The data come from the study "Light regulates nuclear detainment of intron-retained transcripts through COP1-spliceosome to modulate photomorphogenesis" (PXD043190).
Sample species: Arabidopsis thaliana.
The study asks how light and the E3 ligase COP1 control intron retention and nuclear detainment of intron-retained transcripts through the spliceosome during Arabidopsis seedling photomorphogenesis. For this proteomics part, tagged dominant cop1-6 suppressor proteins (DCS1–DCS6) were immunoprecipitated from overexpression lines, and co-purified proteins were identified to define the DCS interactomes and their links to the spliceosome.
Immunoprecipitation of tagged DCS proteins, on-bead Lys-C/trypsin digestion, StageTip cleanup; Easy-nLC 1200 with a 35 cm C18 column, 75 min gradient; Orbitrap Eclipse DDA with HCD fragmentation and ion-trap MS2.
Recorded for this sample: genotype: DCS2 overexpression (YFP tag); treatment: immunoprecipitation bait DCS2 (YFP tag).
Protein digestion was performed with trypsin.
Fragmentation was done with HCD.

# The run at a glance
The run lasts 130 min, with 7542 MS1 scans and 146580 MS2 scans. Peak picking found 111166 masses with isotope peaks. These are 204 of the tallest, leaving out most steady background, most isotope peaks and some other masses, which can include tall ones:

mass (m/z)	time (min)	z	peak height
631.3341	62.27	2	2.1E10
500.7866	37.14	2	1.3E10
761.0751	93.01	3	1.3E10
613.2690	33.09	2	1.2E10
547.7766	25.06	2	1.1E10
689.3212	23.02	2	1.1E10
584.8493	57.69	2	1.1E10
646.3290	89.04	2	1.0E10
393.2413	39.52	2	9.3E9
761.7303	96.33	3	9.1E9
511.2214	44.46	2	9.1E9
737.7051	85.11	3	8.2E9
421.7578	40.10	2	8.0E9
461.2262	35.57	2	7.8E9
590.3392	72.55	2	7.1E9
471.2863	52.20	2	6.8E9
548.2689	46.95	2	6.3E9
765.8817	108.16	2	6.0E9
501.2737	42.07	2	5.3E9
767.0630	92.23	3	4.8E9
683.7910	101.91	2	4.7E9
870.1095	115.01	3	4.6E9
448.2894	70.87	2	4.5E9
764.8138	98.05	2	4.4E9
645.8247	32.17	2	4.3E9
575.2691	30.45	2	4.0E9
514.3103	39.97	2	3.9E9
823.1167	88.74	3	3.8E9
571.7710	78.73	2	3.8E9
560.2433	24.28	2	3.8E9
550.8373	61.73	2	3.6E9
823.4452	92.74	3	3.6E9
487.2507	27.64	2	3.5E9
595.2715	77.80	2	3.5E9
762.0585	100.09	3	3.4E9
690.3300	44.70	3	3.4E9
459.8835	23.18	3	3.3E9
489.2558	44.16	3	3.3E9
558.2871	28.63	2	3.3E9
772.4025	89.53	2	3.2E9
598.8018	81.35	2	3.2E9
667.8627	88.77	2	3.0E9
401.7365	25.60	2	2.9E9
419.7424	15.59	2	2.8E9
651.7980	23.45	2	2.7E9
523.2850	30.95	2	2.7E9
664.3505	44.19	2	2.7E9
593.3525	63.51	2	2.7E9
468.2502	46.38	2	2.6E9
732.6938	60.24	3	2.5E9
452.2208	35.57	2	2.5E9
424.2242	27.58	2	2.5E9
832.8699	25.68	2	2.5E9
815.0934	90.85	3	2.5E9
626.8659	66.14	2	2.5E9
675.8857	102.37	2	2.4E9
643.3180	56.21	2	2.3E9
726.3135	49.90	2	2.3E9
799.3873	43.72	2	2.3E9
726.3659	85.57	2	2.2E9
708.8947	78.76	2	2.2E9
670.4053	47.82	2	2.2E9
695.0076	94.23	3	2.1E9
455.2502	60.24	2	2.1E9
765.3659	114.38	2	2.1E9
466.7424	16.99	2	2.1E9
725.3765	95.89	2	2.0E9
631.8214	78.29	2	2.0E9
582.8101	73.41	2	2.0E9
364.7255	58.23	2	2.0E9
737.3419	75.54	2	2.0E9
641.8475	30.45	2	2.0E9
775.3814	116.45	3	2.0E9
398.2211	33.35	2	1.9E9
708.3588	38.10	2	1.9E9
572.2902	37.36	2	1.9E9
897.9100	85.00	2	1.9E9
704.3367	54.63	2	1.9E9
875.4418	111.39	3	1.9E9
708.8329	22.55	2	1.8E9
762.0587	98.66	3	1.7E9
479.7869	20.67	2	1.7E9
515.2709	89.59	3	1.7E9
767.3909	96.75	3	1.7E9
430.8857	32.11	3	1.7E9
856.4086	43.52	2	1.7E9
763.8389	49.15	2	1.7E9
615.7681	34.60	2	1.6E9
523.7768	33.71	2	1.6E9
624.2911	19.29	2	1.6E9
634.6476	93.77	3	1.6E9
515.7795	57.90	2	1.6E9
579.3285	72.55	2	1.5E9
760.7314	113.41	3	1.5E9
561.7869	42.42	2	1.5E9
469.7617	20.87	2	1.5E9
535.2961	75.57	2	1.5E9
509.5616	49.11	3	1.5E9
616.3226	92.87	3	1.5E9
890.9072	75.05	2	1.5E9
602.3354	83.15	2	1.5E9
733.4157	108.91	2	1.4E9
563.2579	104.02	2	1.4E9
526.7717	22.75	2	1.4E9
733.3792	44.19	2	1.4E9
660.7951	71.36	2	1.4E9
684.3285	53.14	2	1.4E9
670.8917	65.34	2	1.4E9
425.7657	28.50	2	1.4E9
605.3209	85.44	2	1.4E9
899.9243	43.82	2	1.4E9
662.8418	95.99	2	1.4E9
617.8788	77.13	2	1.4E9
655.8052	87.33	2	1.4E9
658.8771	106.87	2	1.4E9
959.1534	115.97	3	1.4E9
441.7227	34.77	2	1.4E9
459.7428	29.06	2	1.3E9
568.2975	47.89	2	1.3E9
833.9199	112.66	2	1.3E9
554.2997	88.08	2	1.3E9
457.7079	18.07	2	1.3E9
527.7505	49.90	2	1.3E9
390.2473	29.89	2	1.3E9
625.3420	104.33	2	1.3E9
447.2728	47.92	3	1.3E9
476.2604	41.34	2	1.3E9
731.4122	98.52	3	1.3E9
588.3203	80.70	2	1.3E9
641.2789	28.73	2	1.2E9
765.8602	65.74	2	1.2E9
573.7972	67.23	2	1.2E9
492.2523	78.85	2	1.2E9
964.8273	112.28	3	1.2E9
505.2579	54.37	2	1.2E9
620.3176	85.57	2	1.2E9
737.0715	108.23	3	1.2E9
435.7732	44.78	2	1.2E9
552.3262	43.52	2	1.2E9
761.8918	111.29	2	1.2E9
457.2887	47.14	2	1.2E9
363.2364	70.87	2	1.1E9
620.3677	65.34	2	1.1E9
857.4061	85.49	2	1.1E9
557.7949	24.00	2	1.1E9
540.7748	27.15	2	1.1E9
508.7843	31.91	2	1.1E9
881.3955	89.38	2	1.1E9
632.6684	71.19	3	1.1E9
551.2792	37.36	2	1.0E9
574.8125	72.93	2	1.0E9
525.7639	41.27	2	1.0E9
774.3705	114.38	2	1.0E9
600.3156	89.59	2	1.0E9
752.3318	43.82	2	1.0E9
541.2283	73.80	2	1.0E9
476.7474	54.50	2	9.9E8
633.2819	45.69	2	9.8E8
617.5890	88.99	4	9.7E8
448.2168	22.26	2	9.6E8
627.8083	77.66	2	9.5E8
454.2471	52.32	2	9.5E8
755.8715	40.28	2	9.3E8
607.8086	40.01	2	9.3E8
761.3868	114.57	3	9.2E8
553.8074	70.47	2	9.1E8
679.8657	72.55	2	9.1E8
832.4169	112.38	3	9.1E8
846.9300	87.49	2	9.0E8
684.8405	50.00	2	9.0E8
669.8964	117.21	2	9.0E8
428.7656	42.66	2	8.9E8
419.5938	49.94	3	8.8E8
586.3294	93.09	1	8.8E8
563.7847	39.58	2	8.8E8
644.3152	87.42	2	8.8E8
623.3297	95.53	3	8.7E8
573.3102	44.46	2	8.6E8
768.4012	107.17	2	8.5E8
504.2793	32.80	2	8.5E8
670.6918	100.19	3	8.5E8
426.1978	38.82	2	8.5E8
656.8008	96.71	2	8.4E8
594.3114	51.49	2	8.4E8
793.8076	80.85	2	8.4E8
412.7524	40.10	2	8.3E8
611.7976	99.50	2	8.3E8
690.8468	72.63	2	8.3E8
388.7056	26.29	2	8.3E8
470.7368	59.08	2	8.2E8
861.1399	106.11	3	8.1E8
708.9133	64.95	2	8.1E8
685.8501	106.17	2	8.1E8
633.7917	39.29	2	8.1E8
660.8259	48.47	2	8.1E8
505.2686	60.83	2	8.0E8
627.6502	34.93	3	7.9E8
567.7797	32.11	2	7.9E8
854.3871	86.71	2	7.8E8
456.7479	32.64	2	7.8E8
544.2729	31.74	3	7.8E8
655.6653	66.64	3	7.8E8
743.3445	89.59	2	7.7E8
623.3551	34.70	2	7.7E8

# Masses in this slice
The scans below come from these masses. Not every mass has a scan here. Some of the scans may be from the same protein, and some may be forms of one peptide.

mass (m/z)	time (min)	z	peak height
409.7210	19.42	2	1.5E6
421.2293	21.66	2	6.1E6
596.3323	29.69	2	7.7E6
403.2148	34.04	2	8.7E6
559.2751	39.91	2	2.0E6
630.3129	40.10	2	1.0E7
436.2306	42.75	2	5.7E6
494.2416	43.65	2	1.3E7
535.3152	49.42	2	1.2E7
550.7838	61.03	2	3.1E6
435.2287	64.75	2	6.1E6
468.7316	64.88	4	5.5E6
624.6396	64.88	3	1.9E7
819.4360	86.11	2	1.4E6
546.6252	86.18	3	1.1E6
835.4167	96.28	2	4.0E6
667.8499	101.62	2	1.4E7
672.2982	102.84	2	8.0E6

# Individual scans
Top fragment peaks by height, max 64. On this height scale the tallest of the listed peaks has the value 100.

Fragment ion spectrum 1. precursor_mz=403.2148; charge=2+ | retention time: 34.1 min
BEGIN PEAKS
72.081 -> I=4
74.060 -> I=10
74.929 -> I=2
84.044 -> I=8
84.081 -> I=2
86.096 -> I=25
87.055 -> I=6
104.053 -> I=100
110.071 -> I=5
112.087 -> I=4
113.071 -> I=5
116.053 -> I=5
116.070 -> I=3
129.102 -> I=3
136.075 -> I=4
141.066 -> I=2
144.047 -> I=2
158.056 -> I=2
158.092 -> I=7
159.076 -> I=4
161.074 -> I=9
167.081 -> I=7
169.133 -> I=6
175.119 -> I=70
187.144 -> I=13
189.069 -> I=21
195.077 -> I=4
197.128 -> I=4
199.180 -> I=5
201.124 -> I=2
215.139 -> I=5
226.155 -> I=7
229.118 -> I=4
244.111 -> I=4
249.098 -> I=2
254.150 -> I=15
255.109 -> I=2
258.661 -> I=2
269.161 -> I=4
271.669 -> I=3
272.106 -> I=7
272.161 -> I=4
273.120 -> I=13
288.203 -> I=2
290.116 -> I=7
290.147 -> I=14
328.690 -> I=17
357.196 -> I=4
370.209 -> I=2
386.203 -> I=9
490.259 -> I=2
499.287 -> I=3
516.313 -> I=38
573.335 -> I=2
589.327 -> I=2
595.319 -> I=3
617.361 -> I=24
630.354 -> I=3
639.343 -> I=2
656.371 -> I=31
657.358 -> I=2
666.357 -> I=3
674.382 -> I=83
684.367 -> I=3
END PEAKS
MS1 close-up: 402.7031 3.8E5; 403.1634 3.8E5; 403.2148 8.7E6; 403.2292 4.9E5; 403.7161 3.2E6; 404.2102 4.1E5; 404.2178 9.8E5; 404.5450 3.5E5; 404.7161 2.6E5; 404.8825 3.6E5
Explained peaks: 175.119 (y1), 290.147 (y2), 516.313 (y4), 258.661 (y4^2), 617.361 (y5), 674.382 (y6), 189.069 (b2), 290.116 (b3), 158.092 (y1-NH3), 273.120 (y2-NH3), 386.203 (y3-NH3), 499.287 (y4-NH3), 656.371 (y6-H2O), 657.358 (y6-NH3), 328.690 (y6-H2O^2), 272.106 (b3-H2O), 161.074 (a2), 141.066 (internal-GT-H2O), 159.076 (internal-GT), 187.144 (internal-TL-CO), 197.128 (internal-TL-H2O), 201.124 (internal-ID-CO), 215.139 (internal-TL), 229.118 (internal-ID), 254.150 (internal-GTL-H2O), 272.161 (internal-GTL), 74.060 (T immonium), 86.096 (L/I immonium), 104.053 (M immonium), 112.087 (R-NH3 immonium)
What it could be:
  MGTLIDR (prob. 90%)

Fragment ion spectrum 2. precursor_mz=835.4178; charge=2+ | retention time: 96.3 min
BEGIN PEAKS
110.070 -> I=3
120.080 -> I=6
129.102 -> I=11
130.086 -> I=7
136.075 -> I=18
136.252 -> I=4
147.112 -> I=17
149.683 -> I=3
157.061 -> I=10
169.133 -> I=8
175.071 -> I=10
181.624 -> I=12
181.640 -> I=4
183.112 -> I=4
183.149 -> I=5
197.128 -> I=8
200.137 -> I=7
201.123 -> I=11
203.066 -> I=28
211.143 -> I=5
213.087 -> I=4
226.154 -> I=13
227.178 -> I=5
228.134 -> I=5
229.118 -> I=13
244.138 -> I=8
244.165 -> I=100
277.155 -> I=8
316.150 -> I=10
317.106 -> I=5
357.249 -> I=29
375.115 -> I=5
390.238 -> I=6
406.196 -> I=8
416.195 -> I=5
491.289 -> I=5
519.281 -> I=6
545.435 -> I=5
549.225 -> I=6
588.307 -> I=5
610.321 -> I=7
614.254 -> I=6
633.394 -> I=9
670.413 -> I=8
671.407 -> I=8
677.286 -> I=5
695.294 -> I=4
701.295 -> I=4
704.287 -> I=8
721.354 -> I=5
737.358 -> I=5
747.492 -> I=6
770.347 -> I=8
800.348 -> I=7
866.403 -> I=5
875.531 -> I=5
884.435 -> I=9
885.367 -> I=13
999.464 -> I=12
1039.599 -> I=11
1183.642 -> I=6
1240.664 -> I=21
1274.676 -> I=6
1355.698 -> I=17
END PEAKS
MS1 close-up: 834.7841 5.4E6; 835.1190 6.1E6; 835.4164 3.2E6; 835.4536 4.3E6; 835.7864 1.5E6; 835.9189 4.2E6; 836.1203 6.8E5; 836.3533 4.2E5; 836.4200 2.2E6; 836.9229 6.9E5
Explained peaks: 147.112 (y1), 244.165 (y2), 357.249 (y3), 633.394 (y5), 875.531 (y7), 203.066 (b2), 316.150 (b3), 129.102 (y1-H2O), 130.086 (y1-NH3), 226.154 (y2-H2O), 175.071 (a2), 390.238 (internal-LYI), 406.196 (internal-YEL), 519.281 (internal-ELYI), 136.075 (Y immonium)
What it could be:
  SDLDGGSYELYIIPK (prob. 99%)

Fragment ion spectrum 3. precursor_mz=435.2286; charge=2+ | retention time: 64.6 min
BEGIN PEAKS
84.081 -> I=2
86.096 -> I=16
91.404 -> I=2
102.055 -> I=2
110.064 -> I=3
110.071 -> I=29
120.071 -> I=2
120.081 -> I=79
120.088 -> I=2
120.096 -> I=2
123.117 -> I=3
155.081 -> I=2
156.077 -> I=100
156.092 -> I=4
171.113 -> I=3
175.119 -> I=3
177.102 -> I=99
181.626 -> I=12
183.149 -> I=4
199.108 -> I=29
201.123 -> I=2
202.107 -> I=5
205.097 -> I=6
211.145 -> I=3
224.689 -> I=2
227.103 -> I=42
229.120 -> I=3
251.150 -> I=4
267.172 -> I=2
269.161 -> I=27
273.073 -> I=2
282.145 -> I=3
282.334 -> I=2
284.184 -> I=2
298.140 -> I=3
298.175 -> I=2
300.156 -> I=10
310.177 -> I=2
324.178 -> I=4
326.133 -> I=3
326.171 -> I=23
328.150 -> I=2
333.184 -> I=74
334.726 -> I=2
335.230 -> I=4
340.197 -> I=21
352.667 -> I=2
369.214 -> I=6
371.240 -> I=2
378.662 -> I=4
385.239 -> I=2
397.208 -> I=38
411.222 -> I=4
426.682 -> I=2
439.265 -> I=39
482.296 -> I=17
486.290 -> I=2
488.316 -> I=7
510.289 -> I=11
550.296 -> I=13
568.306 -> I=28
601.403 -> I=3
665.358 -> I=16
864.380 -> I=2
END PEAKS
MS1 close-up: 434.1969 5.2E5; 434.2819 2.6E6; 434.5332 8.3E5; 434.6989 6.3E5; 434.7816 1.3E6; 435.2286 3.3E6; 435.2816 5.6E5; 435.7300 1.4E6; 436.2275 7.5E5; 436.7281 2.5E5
Explained peaks: 156.077 (y1), 269.161 (y2), 340.197 (y3), 439.265 (y4), 568.306 (y5), 665.358 (y6), 333.184 (y6^2), 205.097 (b2), 251.150 (y2-H2O), 550.296 (y5-H2O), 324.178 (y6-H2O^2), 177.102 (a2), 171.113 (internal-VA), 199.108 (internal-PE-CO), 201.123 (internal-EV-CO), 227.103 (internal-PE), 229.120 (internal-EV), 282.145 (internal-EVA-H2O), 300.156 (internal-EVA), 326.171 (internal-PEV), 397.208 (internal-PEVA), 510.289 (internal-PEVAL), 86.096 (L/I immonium), 102.055 (E immonium), 110.071 (H immonium), 120.081 (F immonium)
What it could be:
  GFPEVALH (prob. 99%)

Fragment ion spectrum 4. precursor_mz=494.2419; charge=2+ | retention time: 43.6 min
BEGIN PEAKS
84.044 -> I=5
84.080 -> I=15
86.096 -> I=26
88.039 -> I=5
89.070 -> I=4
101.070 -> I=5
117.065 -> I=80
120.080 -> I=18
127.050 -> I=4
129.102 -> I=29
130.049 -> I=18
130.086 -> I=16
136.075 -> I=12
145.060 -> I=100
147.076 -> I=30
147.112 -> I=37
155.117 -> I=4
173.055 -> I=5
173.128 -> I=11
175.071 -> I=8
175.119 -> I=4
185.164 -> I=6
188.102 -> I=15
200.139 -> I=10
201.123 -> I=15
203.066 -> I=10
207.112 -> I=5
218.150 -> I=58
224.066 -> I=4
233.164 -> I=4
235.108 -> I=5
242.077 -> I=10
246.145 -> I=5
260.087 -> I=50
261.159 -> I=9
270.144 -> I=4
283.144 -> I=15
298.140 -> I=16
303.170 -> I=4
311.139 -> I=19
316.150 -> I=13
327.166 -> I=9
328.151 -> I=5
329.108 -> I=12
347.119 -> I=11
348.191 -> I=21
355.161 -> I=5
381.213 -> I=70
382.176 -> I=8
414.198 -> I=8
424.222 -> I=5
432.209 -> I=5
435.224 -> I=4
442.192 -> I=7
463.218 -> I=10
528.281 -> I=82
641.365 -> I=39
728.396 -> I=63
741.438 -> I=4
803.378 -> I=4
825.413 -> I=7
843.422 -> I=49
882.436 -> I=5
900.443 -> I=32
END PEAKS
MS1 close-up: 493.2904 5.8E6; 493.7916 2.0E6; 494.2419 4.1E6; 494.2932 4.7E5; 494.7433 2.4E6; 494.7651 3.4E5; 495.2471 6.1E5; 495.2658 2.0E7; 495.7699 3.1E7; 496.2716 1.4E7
Explained peaks: 147.112 (y1), 218.150 (y2), 381.213 (y3), 528.281 (y4), 641.365 (y5), 728.396 (y6), 843.422 (y7), 900.443 (y8), 145.060 (b2), 260.087 (b3), 347.119 (b4), 129.102 (y1-H2O), 130.086 (y1-NH3), 200.139 (y2-H2O), 201.123 (y2-NH3), 825.413 (y7-H2O), 882.436 (y8-H2O), 127.050 (b2-H2O), 242.077 (b3-H2O), 329.108 (b4-H2O), 442.192 (b5-H2O), 117.065 (a2), 173.055 (internal-GD), 175.071 (internal-DS-CO), 203.066 (internal-DS), 207.112 (internal-YA-CO), 233.164 (internal-LF-CO), 235.108 (internal-YA), 261.159 (internal-LF), 283.144 (internal-FY-CO), 298.140 (internal-DSL-H2O), 311.139 (internal-FY), 316.150 (internal-DSL), 348.191 (internal-SLF), 382.176 (internal-FYA), 424.222 (internal-LFY), 463.218 (internal-DSLF), 84.080 (K-NH3 immonium), 86.096 (L/I immonium), 88.039 (D immonium), 120.080 (F immonium), 136.075 (Y immonium)
What it could be:
  SGDSLFYAK (prob. 99%)

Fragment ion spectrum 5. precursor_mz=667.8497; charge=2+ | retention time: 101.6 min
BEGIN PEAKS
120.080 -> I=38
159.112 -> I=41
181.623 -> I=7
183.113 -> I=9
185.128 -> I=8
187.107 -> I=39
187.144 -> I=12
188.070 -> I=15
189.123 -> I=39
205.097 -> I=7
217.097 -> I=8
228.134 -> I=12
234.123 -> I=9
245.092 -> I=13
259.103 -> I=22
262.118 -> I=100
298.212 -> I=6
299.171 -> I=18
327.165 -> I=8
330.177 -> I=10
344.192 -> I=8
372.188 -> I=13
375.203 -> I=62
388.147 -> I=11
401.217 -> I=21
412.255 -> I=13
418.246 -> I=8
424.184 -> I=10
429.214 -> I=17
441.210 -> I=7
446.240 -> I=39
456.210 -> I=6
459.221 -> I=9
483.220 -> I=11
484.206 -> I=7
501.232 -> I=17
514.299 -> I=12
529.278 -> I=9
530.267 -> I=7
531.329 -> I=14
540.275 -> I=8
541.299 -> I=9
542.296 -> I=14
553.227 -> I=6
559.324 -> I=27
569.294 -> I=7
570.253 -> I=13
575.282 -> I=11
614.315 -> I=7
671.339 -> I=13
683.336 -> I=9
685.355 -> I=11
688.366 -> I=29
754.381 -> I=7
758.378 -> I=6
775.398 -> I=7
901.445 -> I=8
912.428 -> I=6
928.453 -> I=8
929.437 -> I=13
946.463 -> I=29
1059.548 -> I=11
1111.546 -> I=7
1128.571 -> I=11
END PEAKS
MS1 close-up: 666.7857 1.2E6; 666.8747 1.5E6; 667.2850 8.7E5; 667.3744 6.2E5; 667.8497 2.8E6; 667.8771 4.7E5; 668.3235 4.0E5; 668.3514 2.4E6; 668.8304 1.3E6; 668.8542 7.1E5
Explained peaks: 189.123 (y2), 262.118 (b2), 375.203 (b3), 446.240 (b4), 559.324 (b5), 688.366 (b6), 775.398 (b7), 946.463 (b9), 1059.548 (b10), 245.092 (b2-NH3), 429.214 (b4-NH3), 542.296 (b5-NH3), 671.339 (b6-NH3), 758.378 (b7-NH3), 928.453 (b9-H2O), 929.437 (b9-NH3), 1128.571 (b11-H2O), 234.123 (a2), 418.246 (a4), 531.329 (a5), 159.112 (internal-SV-CO), 185.128 (internal-LA), 187.107 (internal-SV), 228.134 (internal-NL), 259.103 (internal-SGN), 298.212 (internal-LAL), 299.171 (internal-NLA), 372.188 (internal-SGNI), 388.147 (internal-ESGN), 412.255 (internal-NLAL), 120.080 (F immonium)
What it could be:
  FNLALESGNISVA (prob. 99%)

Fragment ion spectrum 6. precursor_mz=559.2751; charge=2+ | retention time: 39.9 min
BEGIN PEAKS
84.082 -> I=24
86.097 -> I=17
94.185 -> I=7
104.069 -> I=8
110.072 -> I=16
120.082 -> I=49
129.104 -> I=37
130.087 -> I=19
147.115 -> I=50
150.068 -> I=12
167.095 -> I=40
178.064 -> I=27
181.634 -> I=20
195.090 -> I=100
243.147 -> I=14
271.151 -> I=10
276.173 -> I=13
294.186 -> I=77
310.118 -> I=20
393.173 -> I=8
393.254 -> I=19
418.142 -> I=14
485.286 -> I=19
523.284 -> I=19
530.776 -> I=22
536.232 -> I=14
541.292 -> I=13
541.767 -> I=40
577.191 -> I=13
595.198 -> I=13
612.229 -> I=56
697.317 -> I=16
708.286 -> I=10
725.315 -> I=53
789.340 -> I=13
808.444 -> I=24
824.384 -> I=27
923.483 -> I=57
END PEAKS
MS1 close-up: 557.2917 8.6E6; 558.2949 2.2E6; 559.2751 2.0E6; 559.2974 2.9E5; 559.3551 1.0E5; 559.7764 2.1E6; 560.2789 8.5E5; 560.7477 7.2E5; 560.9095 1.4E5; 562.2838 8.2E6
Explained peaks: 147.115 (y1), 294.186 (y2), 393.254 (y3), 808.444 (y7), 923.483 (y8), 530.776 (y9^2), 195.090 (b2), 310.118 (b3), 612.229 (b6), 725.315 (b7), 824.384 (b8), 129.104 (y1-H2O), 130.087 (y1-NH3), 276.173 (y2-H2O), 595.198 (b6-NH3), 708.286 (b7-NH3), 167.095 (a2), 697.317 (a7), 418.142 (internal-DNGM), 84.082 (K-NH3 immonium), 86.097 (L/I immonium), 110.072 (H immonium), 120.082 (F immonium)
What it could be:
  GHDNGMIVFK (prob. 99%)

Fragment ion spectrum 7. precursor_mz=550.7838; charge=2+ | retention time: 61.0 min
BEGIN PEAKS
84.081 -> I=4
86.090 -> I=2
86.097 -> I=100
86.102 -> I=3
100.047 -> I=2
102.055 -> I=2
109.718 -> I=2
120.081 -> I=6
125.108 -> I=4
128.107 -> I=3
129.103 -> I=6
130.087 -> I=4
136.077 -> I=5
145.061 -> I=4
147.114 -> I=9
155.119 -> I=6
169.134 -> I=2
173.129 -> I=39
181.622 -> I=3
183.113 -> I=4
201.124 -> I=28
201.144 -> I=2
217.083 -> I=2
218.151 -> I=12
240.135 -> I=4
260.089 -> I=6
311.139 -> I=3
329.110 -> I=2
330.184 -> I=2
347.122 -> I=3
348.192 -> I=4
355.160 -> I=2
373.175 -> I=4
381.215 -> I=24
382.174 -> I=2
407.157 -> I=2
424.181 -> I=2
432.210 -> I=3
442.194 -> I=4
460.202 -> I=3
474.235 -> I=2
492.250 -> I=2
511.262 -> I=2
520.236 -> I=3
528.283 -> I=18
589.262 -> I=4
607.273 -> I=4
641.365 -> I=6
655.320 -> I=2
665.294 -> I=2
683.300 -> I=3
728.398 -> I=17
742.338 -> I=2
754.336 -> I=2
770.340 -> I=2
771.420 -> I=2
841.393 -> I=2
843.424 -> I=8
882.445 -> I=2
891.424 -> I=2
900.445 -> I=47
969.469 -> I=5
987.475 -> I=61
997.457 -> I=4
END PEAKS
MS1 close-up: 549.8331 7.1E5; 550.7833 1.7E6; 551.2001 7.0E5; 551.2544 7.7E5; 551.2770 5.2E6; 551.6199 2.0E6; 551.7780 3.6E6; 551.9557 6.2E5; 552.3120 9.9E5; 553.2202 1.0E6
Compared with scan 4, the neutral mass is about 113.08 Da heavier. The peaks in common include scan 4's y1, y2, y3, y4, y5, y6, y7 and y8. Moved by the same mass: scan 4's b3 to 373.175 (b4 here), b4 to 460.202 (b5 here).
Explained peaks: 147.114 (y1), 218.151 (y2), 381.215 (y3), 528.283 (y4), 641.365 (y5), 728.398 (y6), 843.424 (y7), 900.445 (y8), 987.475 (y9), 201.124 (b2), 373.175 (b4), 460.202 (b5), 129.103 (y1-H2O), 130.087 (y1-NH3), 511.262 (y4-NH3), 882.445 (y8-H2O), 969.469 (y9-H2O), 183.113 (b2-H2O), 240.135 (b3-H2O), 355.160 (b4-H2O), 442.194 (b5-H2O), 173.129 (a2), 432.210 (a5), 145.061 (internal-SG), 260.089 (internal-SGD), 311.139 (internal-FY), 330.184 (internal-SLF-H2O), 347.122 (internal-SGDS), 348.192 (internal-SLF), 382.174 (internal-FYA), 84.081 (K-NH3 immonium), 86.097 (L/I immonium), 120.081 (F immonium), 136.077 (Y immonium)
What it could be:
  LSGDSLFYAK (prob. 99%)

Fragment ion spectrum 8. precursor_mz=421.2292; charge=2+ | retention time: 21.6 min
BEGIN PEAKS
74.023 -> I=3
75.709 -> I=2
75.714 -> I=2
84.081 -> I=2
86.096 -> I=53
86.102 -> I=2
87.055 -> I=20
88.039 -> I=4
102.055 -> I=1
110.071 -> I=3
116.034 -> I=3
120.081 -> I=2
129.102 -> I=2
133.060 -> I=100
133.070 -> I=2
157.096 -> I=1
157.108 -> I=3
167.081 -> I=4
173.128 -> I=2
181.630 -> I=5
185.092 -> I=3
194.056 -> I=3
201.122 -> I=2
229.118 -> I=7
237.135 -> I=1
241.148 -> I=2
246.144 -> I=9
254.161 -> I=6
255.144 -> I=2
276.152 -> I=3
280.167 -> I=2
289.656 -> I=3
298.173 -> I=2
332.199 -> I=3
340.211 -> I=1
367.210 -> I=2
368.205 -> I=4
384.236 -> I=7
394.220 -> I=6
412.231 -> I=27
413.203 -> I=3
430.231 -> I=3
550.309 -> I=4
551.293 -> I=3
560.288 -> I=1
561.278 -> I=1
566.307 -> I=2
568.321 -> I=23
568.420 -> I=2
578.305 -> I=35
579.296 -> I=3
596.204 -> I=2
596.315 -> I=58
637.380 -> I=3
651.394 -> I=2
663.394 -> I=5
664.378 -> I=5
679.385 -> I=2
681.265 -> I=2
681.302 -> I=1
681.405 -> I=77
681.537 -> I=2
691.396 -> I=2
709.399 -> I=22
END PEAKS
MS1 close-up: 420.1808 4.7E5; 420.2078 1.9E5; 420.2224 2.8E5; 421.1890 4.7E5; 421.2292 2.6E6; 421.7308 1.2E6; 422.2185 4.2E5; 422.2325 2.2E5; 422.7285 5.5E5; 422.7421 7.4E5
Explained peaks: 133.060 (y1), 246.144 (y2), 430.231 (y4), 254.161 (b2), 412.231 (b4), 255.144 (b5^2), 596.315 (b6), 709.399 (b7), 116.034 (y1-NH3), 229.118 (y2-NH3), 413.203 (y4-NH3), 237.135 (b2-NH3), 394.220 (b4-H2O), 578.305 (b6-H2O), 289.656 (b6-H2O^2), 384.236 (a4), 568.321 (a6), 681.405 (a7), 157.096 (internal-PS-CO), 167.081 (internal-PS-H2O), 173.128 (internal-SL-CO), 185.092 (internal-PS), 201.122 (internal-SL), 86.096 (L/I immonium), 87.055 (N immonium)
What it could be:
  RPGTPSLN (prob. 98%)

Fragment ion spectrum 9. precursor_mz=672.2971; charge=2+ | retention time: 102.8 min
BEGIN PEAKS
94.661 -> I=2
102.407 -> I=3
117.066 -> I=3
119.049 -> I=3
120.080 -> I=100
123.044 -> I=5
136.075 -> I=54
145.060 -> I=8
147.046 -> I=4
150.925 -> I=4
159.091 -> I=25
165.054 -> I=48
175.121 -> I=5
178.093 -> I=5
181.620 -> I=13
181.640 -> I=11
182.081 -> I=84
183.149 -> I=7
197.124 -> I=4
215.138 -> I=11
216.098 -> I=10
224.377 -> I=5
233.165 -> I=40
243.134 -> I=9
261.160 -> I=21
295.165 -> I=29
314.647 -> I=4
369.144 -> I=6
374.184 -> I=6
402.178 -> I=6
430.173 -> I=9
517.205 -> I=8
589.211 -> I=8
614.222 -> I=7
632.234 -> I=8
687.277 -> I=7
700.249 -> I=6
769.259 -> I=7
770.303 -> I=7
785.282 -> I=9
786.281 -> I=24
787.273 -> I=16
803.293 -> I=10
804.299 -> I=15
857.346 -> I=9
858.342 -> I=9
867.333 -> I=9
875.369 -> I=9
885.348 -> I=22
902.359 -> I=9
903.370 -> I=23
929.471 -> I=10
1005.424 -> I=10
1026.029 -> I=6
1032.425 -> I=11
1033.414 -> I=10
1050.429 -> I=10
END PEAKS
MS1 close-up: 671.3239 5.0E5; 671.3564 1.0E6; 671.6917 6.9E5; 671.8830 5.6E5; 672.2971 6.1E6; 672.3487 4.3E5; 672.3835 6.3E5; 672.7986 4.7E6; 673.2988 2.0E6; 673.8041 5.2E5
Explained peaks: 182.081 (y1), 295.165 (y2), 145.060 (b2), 216.098 (b3), 402.178 (b4), 517.205 (b5), 632.234 (b6), 803.293 (b8), 902.359 (b9), 614.222 (b6-H2O), 785.282 (b8-H2O), 786.281 (b8-NH3), 885.348 (b9-NH3), 117.066 (a2), 374.184 (a4), 233.165 (internal-FI-CO), 261.160 (internal-FI), 430.173 (internal-GAWD), 120.080 (F immonium), 136.075 (Y immonium), 159.091 (W immonium)
What it could be:
  SGAWDDNGVFIY (prob. 99%)

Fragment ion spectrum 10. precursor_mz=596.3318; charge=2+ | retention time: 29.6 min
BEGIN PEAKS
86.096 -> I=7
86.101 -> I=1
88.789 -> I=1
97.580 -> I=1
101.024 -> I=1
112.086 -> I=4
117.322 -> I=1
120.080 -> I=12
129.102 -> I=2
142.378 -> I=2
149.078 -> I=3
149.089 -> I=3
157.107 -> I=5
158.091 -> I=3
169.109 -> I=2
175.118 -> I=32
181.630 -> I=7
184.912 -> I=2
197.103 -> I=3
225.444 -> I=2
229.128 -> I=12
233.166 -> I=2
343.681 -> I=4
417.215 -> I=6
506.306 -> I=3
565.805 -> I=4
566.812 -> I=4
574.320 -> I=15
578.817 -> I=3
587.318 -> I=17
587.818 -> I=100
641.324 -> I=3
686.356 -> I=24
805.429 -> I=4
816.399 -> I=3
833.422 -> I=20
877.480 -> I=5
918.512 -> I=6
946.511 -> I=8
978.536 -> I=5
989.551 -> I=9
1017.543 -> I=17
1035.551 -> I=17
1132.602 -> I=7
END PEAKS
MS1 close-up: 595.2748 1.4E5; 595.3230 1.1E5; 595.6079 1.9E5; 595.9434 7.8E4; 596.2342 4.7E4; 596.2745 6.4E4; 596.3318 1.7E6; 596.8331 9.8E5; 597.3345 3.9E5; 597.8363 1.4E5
Explained peaks: 175.118 (y1), 506.306 (y4), 877.480 (y9), 978.536 (y10), 1035.551 (y11), 686.356 (b8), 343.681 (b8^2), 833.422 (b9), 417.215 (b9^2), 946.511 (b10), 1017.543 (b11), 157.107 (y1-H2O), 158.091 (y1-NH3), 229.128 (y2-NH3), 197.103 (b2-NH3), 816.399 (b9-NH3), 805.429 (a9), 918.512 (a10), 989.551 (a11), 587.818 (p-NH3^2), 86.096 (L/I immonium), 112.086 (R-NH3 immonium), 120.080 (F immonium)
What it could be:
  RGTGGSAVFIAR (prob. 99%)

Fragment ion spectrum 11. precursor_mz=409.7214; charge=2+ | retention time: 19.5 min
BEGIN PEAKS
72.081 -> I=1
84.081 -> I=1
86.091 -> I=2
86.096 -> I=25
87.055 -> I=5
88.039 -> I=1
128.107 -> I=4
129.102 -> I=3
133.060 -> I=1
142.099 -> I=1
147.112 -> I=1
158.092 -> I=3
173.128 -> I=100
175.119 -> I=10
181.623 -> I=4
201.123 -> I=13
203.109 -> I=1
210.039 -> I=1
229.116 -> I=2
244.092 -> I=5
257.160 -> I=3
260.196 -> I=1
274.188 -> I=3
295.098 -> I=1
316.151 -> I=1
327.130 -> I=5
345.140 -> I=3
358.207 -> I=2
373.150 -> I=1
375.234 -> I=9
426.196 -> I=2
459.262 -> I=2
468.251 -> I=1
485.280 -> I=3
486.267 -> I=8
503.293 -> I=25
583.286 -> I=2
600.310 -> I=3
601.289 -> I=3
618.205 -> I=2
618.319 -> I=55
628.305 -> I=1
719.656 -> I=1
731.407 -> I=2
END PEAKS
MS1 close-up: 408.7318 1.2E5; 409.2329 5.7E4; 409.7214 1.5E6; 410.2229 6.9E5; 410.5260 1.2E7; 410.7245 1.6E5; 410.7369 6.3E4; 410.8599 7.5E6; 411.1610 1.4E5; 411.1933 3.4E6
Explained peaks: 175.119 (y1), 274.188 (y2), 375.234 (y3), 503.293 (y4), 618.319 (y5), 731.407 (y6), 201.123 (b2), 316.151 (b3), 158.092 (y1-NH3), 257.160 (y2-NH3), 358.207 (y3-NH3), 485.280 (y4-H2O), 486.267 (y4-NH3), 600.310 (y5-H2O), 601.289 (y5-NH3), 426.196 (b4-H2O), 173.128 (a2), 229.116 (internal-LD), 244.092 (internal-DQ), 327.130 (internal-DQT-H2O), 345.140 (internal-DQT), 72.081 (V immonium), 86.096 (L/I immonium), 88.039 (D immonium)
What it could be:
  SLDQTVR (prob. 99%)

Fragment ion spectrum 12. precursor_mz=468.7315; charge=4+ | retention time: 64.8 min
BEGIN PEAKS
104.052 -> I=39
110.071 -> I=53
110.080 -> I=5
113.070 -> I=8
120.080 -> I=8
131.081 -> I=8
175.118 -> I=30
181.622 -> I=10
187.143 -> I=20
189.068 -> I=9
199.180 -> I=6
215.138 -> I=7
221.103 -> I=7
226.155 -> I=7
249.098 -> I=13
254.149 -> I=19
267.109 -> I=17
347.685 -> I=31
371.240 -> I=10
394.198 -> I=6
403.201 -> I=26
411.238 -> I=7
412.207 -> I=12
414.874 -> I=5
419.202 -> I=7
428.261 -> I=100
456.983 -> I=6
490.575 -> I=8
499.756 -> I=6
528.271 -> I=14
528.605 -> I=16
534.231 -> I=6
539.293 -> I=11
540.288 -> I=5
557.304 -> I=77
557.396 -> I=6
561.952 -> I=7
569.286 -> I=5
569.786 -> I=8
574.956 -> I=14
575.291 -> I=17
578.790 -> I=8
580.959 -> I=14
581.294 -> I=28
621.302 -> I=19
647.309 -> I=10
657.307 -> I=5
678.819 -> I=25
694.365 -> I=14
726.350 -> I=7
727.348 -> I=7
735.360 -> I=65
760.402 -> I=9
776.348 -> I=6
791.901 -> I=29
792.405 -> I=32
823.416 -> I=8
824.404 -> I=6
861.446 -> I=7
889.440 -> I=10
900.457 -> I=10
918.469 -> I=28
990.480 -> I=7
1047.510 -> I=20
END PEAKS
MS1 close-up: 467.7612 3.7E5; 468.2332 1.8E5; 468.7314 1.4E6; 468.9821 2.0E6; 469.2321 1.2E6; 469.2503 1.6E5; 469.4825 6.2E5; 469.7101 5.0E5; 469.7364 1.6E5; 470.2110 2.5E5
Compared with scan 1, this peptide measures about 1066.48 Da heavier. Recurring here: that scan's b2 and y1. Shifted by that mass, divided by the ion's charge: that scan's y4^2 to 791.901 (y13^2 here).
Explained peaks: 175.118 (y1), 371.240 (y3), 428.261 (y4), 557.304 (y5), 694.365 (y6), 347.685 (y6^2), 412.207 (y7^2), 621.302 (y10^2), 678.819 (y11^2), 735.360 (y12^2), 490.575 (y12^3), 791.901 (y13^2), 528.271 (y13^3), 561.952 (y14^3), 580.959 (y15^3), 189.068 (b2), 403.201 (b4), 411.238 (y4-NH3), 539.293 (y5-H2O), 726.350 (y12-H2O^2), 187.143 (internal-TL-CO), 215.138 (internal-TL), 249.098 (internal-EH-H2O), 254.149 (internal-GPV), 267.109 (internal-EH), 419.202 (internal-DRF), 534.231 (internal-DRFD), 104.052 (M immonium), 110.071 (H immonium), 120.080 (F immonium), 528.605 (y13^3 isotope), 581.294 (y15^3 isotope), 792.405 (y13^2 isotope)
What it could be:
  MGTLIDRFDEHEGPVR (prob. 99%)

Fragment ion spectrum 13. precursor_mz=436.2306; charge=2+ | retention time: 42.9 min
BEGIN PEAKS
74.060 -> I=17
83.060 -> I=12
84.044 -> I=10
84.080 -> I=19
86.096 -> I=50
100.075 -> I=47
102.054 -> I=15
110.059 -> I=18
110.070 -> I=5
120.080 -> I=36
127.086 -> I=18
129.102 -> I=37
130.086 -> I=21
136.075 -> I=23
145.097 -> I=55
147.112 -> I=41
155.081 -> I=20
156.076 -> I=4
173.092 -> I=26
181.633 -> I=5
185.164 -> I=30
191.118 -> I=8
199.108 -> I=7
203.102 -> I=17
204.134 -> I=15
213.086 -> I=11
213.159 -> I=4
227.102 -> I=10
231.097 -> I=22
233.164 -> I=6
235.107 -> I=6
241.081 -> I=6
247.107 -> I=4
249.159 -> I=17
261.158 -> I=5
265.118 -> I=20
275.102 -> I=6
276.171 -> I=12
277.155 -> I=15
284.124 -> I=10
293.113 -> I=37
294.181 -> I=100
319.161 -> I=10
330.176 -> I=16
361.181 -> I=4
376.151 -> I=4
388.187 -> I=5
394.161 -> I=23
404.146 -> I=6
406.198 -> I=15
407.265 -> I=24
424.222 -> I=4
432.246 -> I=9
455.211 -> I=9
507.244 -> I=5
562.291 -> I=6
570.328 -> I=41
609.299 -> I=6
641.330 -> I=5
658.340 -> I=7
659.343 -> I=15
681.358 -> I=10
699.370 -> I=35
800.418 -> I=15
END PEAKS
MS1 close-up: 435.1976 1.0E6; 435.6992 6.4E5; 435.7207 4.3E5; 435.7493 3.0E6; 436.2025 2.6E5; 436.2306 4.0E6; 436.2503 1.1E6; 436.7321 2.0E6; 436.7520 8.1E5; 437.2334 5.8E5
Explained peaks: 147.112 (y1), 294.181 (y2), 407.265 (y3), 570.328 (y4), 699.370 (y5), 800.418 (y6), 173.092 (b2), 129.102 (y1-H2O), 130.086 (y1-NH3), 276.171 (y2-H2O), 277.155 (y2-NH3), 681.358 (y5-H2O), 155.081 (b2-H2O), 284.124 (b3-H2O), 145.097 (a2), 203.102 (internal-TE-CO), 213.086 (internal-TE-H2O), 231.097 (internal-TE), 233.164 (internal-IF-CO), 261.158 (internal-IF), 265.118 (internal-EY-CO), 275.102 (internal-EY-H2O), 293.113 (internal-EY), 376.151 (internal-TEY-H2O), 388.187 (internal-EYI-H2O), 394.161 (internal-TEY), 406.198 (internal-EYI), 424.222 (internal-YIF), 507.244 (internal-TEYI), 74.060 (T immonium), 84.044 (E-H2O immonium), 84.080 (K-NH3 immonium), 86.096 (L/I immonium), 102.054 (E immonium), 120.080 (F immonium), 136.075 (Y immonium)
What it could be:
  ATEYIFK (prob. 99%)

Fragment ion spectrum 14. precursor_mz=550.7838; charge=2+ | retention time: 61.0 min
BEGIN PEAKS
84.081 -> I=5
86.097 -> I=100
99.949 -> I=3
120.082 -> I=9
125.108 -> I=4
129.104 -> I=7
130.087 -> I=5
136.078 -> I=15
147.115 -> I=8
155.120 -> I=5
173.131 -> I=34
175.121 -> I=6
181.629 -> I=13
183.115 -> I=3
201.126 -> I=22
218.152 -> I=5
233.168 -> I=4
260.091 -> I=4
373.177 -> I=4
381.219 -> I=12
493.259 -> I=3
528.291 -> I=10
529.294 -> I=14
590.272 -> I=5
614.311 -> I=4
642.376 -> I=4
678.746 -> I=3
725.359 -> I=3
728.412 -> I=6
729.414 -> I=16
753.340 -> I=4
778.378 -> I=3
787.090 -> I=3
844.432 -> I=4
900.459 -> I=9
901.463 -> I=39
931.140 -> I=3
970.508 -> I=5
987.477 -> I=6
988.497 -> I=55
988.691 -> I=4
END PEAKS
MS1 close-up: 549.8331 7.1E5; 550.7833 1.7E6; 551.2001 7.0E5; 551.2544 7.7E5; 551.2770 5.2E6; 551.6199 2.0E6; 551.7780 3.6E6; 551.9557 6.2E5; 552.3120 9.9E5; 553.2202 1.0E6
Same precursor as scan 7 and at about the same time. The peaks in common include that scan's b2, b4, y1, y2, y3, y4, y6 and y8.
Explained peaks: 147.115 (y1), 218.152 (y2), 381.219 (y3), 528.291 (y4), 728.412 (y6), 900.459 (y8), 201.126 (b2), 373.177 (b4), 129.104 (y1-H2O), 130.087 (y1-NH3), 183.115 (b2-H2O), 173.131 (a2), 260.091 (internal-SGD), 84.081 (K-NH3 immonium), 86.097 (L/I immonium), 120.082 (F immonium), 136.078 (Y immonium)
What it could be:
  LSGDSLFYAK (prob. 99%)

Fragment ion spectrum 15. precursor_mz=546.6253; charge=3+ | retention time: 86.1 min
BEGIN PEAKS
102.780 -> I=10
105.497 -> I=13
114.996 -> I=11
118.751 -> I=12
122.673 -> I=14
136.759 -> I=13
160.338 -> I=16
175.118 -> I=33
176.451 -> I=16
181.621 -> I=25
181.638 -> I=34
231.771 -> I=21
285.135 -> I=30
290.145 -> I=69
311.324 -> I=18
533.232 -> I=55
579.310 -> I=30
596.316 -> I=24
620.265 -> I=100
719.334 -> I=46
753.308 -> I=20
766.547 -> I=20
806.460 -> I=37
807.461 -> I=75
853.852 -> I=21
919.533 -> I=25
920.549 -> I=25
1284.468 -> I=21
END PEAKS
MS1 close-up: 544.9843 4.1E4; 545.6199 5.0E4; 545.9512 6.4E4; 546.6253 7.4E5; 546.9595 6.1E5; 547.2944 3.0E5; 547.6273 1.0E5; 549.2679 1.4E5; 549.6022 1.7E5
Explained peaks: 175.118 (y1), 290.145 (y2), 533.232 (y5), 620.265 (y6), 719.334 (y7), 285.135 (b2), 596.316 (b5), 806.460 (b7), 919.533 (b8)
What it could be:
  FHPTLPLIVSGADDR (prob. 99%)

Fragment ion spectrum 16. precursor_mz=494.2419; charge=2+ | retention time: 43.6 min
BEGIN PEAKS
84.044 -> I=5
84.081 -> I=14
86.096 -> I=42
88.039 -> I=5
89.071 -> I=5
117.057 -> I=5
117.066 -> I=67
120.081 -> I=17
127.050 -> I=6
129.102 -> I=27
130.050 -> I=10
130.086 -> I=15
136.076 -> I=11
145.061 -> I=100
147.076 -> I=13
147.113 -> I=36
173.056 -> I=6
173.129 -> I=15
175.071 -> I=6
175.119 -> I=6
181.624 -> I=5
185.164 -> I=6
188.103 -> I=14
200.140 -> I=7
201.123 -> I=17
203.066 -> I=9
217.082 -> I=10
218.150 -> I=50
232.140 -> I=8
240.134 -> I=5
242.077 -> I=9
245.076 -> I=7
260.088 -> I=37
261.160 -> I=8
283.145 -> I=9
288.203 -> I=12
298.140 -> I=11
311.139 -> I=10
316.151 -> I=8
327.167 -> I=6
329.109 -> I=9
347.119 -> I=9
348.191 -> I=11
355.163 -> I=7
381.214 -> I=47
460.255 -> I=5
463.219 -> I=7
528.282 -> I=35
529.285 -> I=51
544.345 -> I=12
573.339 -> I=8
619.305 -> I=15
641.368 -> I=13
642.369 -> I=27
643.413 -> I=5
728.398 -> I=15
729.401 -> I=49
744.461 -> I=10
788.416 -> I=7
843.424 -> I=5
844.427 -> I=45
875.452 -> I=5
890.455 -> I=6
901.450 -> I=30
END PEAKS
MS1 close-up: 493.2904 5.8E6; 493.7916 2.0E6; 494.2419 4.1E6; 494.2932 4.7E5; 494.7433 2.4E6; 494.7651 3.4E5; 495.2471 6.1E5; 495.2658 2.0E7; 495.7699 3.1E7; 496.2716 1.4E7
Same precursor as scan 4 and at about the same time. Shared peaks include that scan's b4, y1, y2, y3, y4, y5, y6 and y7.
Explained peaks: 147.113 (y1), 218.150 (y2), 381.214 (y3), 528.282 (y4), 641.368 (y5), 728.398 (y6), 843.424 (y7), 145.061 (b2), 260.088 (b3), 347.119 (b4), 129.102 (y1-H2O), 130.086 (y1-NH3), 200.140 (y2-H2O), 201.123 (y2-NH3), 127.050 (b2-H2O), 242.077 (b3-H2O), 329.109 (b4-H2O), 117.066 (a2), 173.056 (internal-GD), 175.071 (internal-DS-CO), 203.066 (internal-DS), 261.160 (internal-LF), 283.145 (internal-FY-CO), 298.140 (internal-DSL-H2O), 311.139 (internal-FY), 316.151 (internal-DSL), 348.191 (internal-SLF), 463.219 (internal-DSLF), 84.081 (K-NH3 immonium), 86.096 (L/I immonium), 88.039 (D immonium), 120.081 (F immonium), 136.076 (Y immonium)
What it could be:
  SGDSLFYAK (prob. 99%)

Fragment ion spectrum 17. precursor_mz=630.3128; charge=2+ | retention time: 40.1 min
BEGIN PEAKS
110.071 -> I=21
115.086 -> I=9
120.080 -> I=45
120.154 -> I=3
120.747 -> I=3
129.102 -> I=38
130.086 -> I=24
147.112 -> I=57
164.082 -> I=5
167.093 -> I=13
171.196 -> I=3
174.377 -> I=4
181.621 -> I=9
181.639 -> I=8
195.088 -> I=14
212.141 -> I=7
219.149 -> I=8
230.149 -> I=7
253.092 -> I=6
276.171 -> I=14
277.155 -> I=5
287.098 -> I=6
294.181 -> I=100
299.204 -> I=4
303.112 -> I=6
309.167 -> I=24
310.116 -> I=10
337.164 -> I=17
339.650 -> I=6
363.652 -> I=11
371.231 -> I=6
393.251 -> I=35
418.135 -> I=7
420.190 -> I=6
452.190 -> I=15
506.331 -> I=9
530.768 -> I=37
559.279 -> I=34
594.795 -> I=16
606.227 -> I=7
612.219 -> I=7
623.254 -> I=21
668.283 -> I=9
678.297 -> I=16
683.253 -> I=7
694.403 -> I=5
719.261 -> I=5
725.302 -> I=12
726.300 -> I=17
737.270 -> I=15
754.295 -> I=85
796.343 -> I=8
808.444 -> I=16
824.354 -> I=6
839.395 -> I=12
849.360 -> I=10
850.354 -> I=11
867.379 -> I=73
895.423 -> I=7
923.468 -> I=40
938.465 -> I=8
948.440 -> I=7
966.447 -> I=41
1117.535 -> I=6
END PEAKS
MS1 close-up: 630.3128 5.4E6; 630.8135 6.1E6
Compared with scan 6, this peptide measures about 142.08 Da heavier. Shared peaks include scan 6's y1, y2, y3, y7, y8 and y9^2. Moved by the same mass: that scan's b2 to 337.164 (b4 here), b3 to 452.190 (b5 here), b6 to 754.295 (b8 here), b7 to 867.379 (b9 here), b8 to 966.447 (b10 here).
Explained peaks: 147.112 (y1), 294.181 (y2), 393.251 (y3), 506.331 (y4), 694.403 (y6), 808.444 (y7), 923.468 (y8), 530.768 (y9^2), 559.279 (y10^2), 594.795 (y11^2), 337.164 (b4), 452.190 (b5), 623.254 (b7), 754.295 (b8), 867.379 (b9), 966.447 (b10), 129.102 (y1-H2O), 130.086 (y1-NH3), 276.171 (y2-H2O), 277.155 (y2-NH3), 606.227 (b7-NH3), 737.270 (b8-NH3), 849.360 (b9-H2O), 850.354 (b9-NH3), 948.440 (b10-H2O), 115.086 (a2), 309.167 (a4), 726.300 (a8), 167.093 (internal-GH-CO), 195.088 (internal-GH), 253.092 (internal-HD), 287.098 (internal-DNG), 303.112 (internal-NGM), 310.116 (internal-GHD), 110.071 (H immonium), 120.080 (F immonium)
What it could be:
  AAGHDNGMIVFK (prob. 99%)

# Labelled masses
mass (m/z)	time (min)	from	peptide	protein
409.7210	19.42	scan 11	SLDQTVR	At2g21390 (or a close relative)
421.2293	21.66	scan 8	RPGTPSLN	At2g21390 (or a close relative)
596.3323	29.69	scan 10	RGTGGSAVFIAR	At2g21390 (or a close relative)
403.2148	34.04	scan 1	MGTLIDR	At2g21390 (or a close relative)
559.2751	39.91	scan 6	GHDNGMIVFK	At2g21390
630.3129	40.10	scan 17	AAGHDNGMIVFK	At2g21390
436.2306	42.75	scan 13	ATEYIFK	At2g21390 (or a close relative)
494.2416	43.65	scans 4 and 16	SGDSLFYAK	At2g21390 (or a close relative)
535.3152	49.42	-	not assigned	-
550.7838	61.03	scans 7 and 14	LSGDSLFYAK	At2g21390 (or a close relative)
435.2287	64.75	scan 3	GFPEVALH	At2g21390 (or a close relative)
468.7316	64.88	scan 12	MGTLIDRFDEHEGPVR	At2g21390 (or a close relative)
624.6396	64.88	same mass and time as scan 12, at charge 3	MGTLIDRFDEHEGPVR	At2g21390 (or a close relative)
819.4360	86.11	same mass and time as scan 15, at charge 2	FHPTLPLIVSGADDR	At2g21390 (or a close relative)
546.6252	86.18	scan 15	FHPTLPLIVSGADDR	At2g21390 (or a close relative)
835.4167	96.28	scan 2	SDLDGGSYELYIIPK	At2g21390 (or a close relative)
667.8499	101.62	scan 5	FNLALESGNISVA	At2g21390 (or a close relative)
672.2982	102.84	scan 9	SGAWDDNGVFIY	At2g21390 (or a close relative)

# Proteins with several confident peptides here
- Scans 1, 2, 3, 4, 5, 6, 7, 8, 9, 10, 11, 12, 13, 14, 15, 16 and 17: 15 peptides of Coatomer subunit alpha-2 (At2g21390, Q9SJT9). These scans cover residues 40-55, 154-160, 212-226, 306-317, 327-336, 358-365, 384-398, 412-423, 534-545, 596-602, 635-642 and 651-663 of its 1218 residues. 13 of the peptides could also come from a close relative.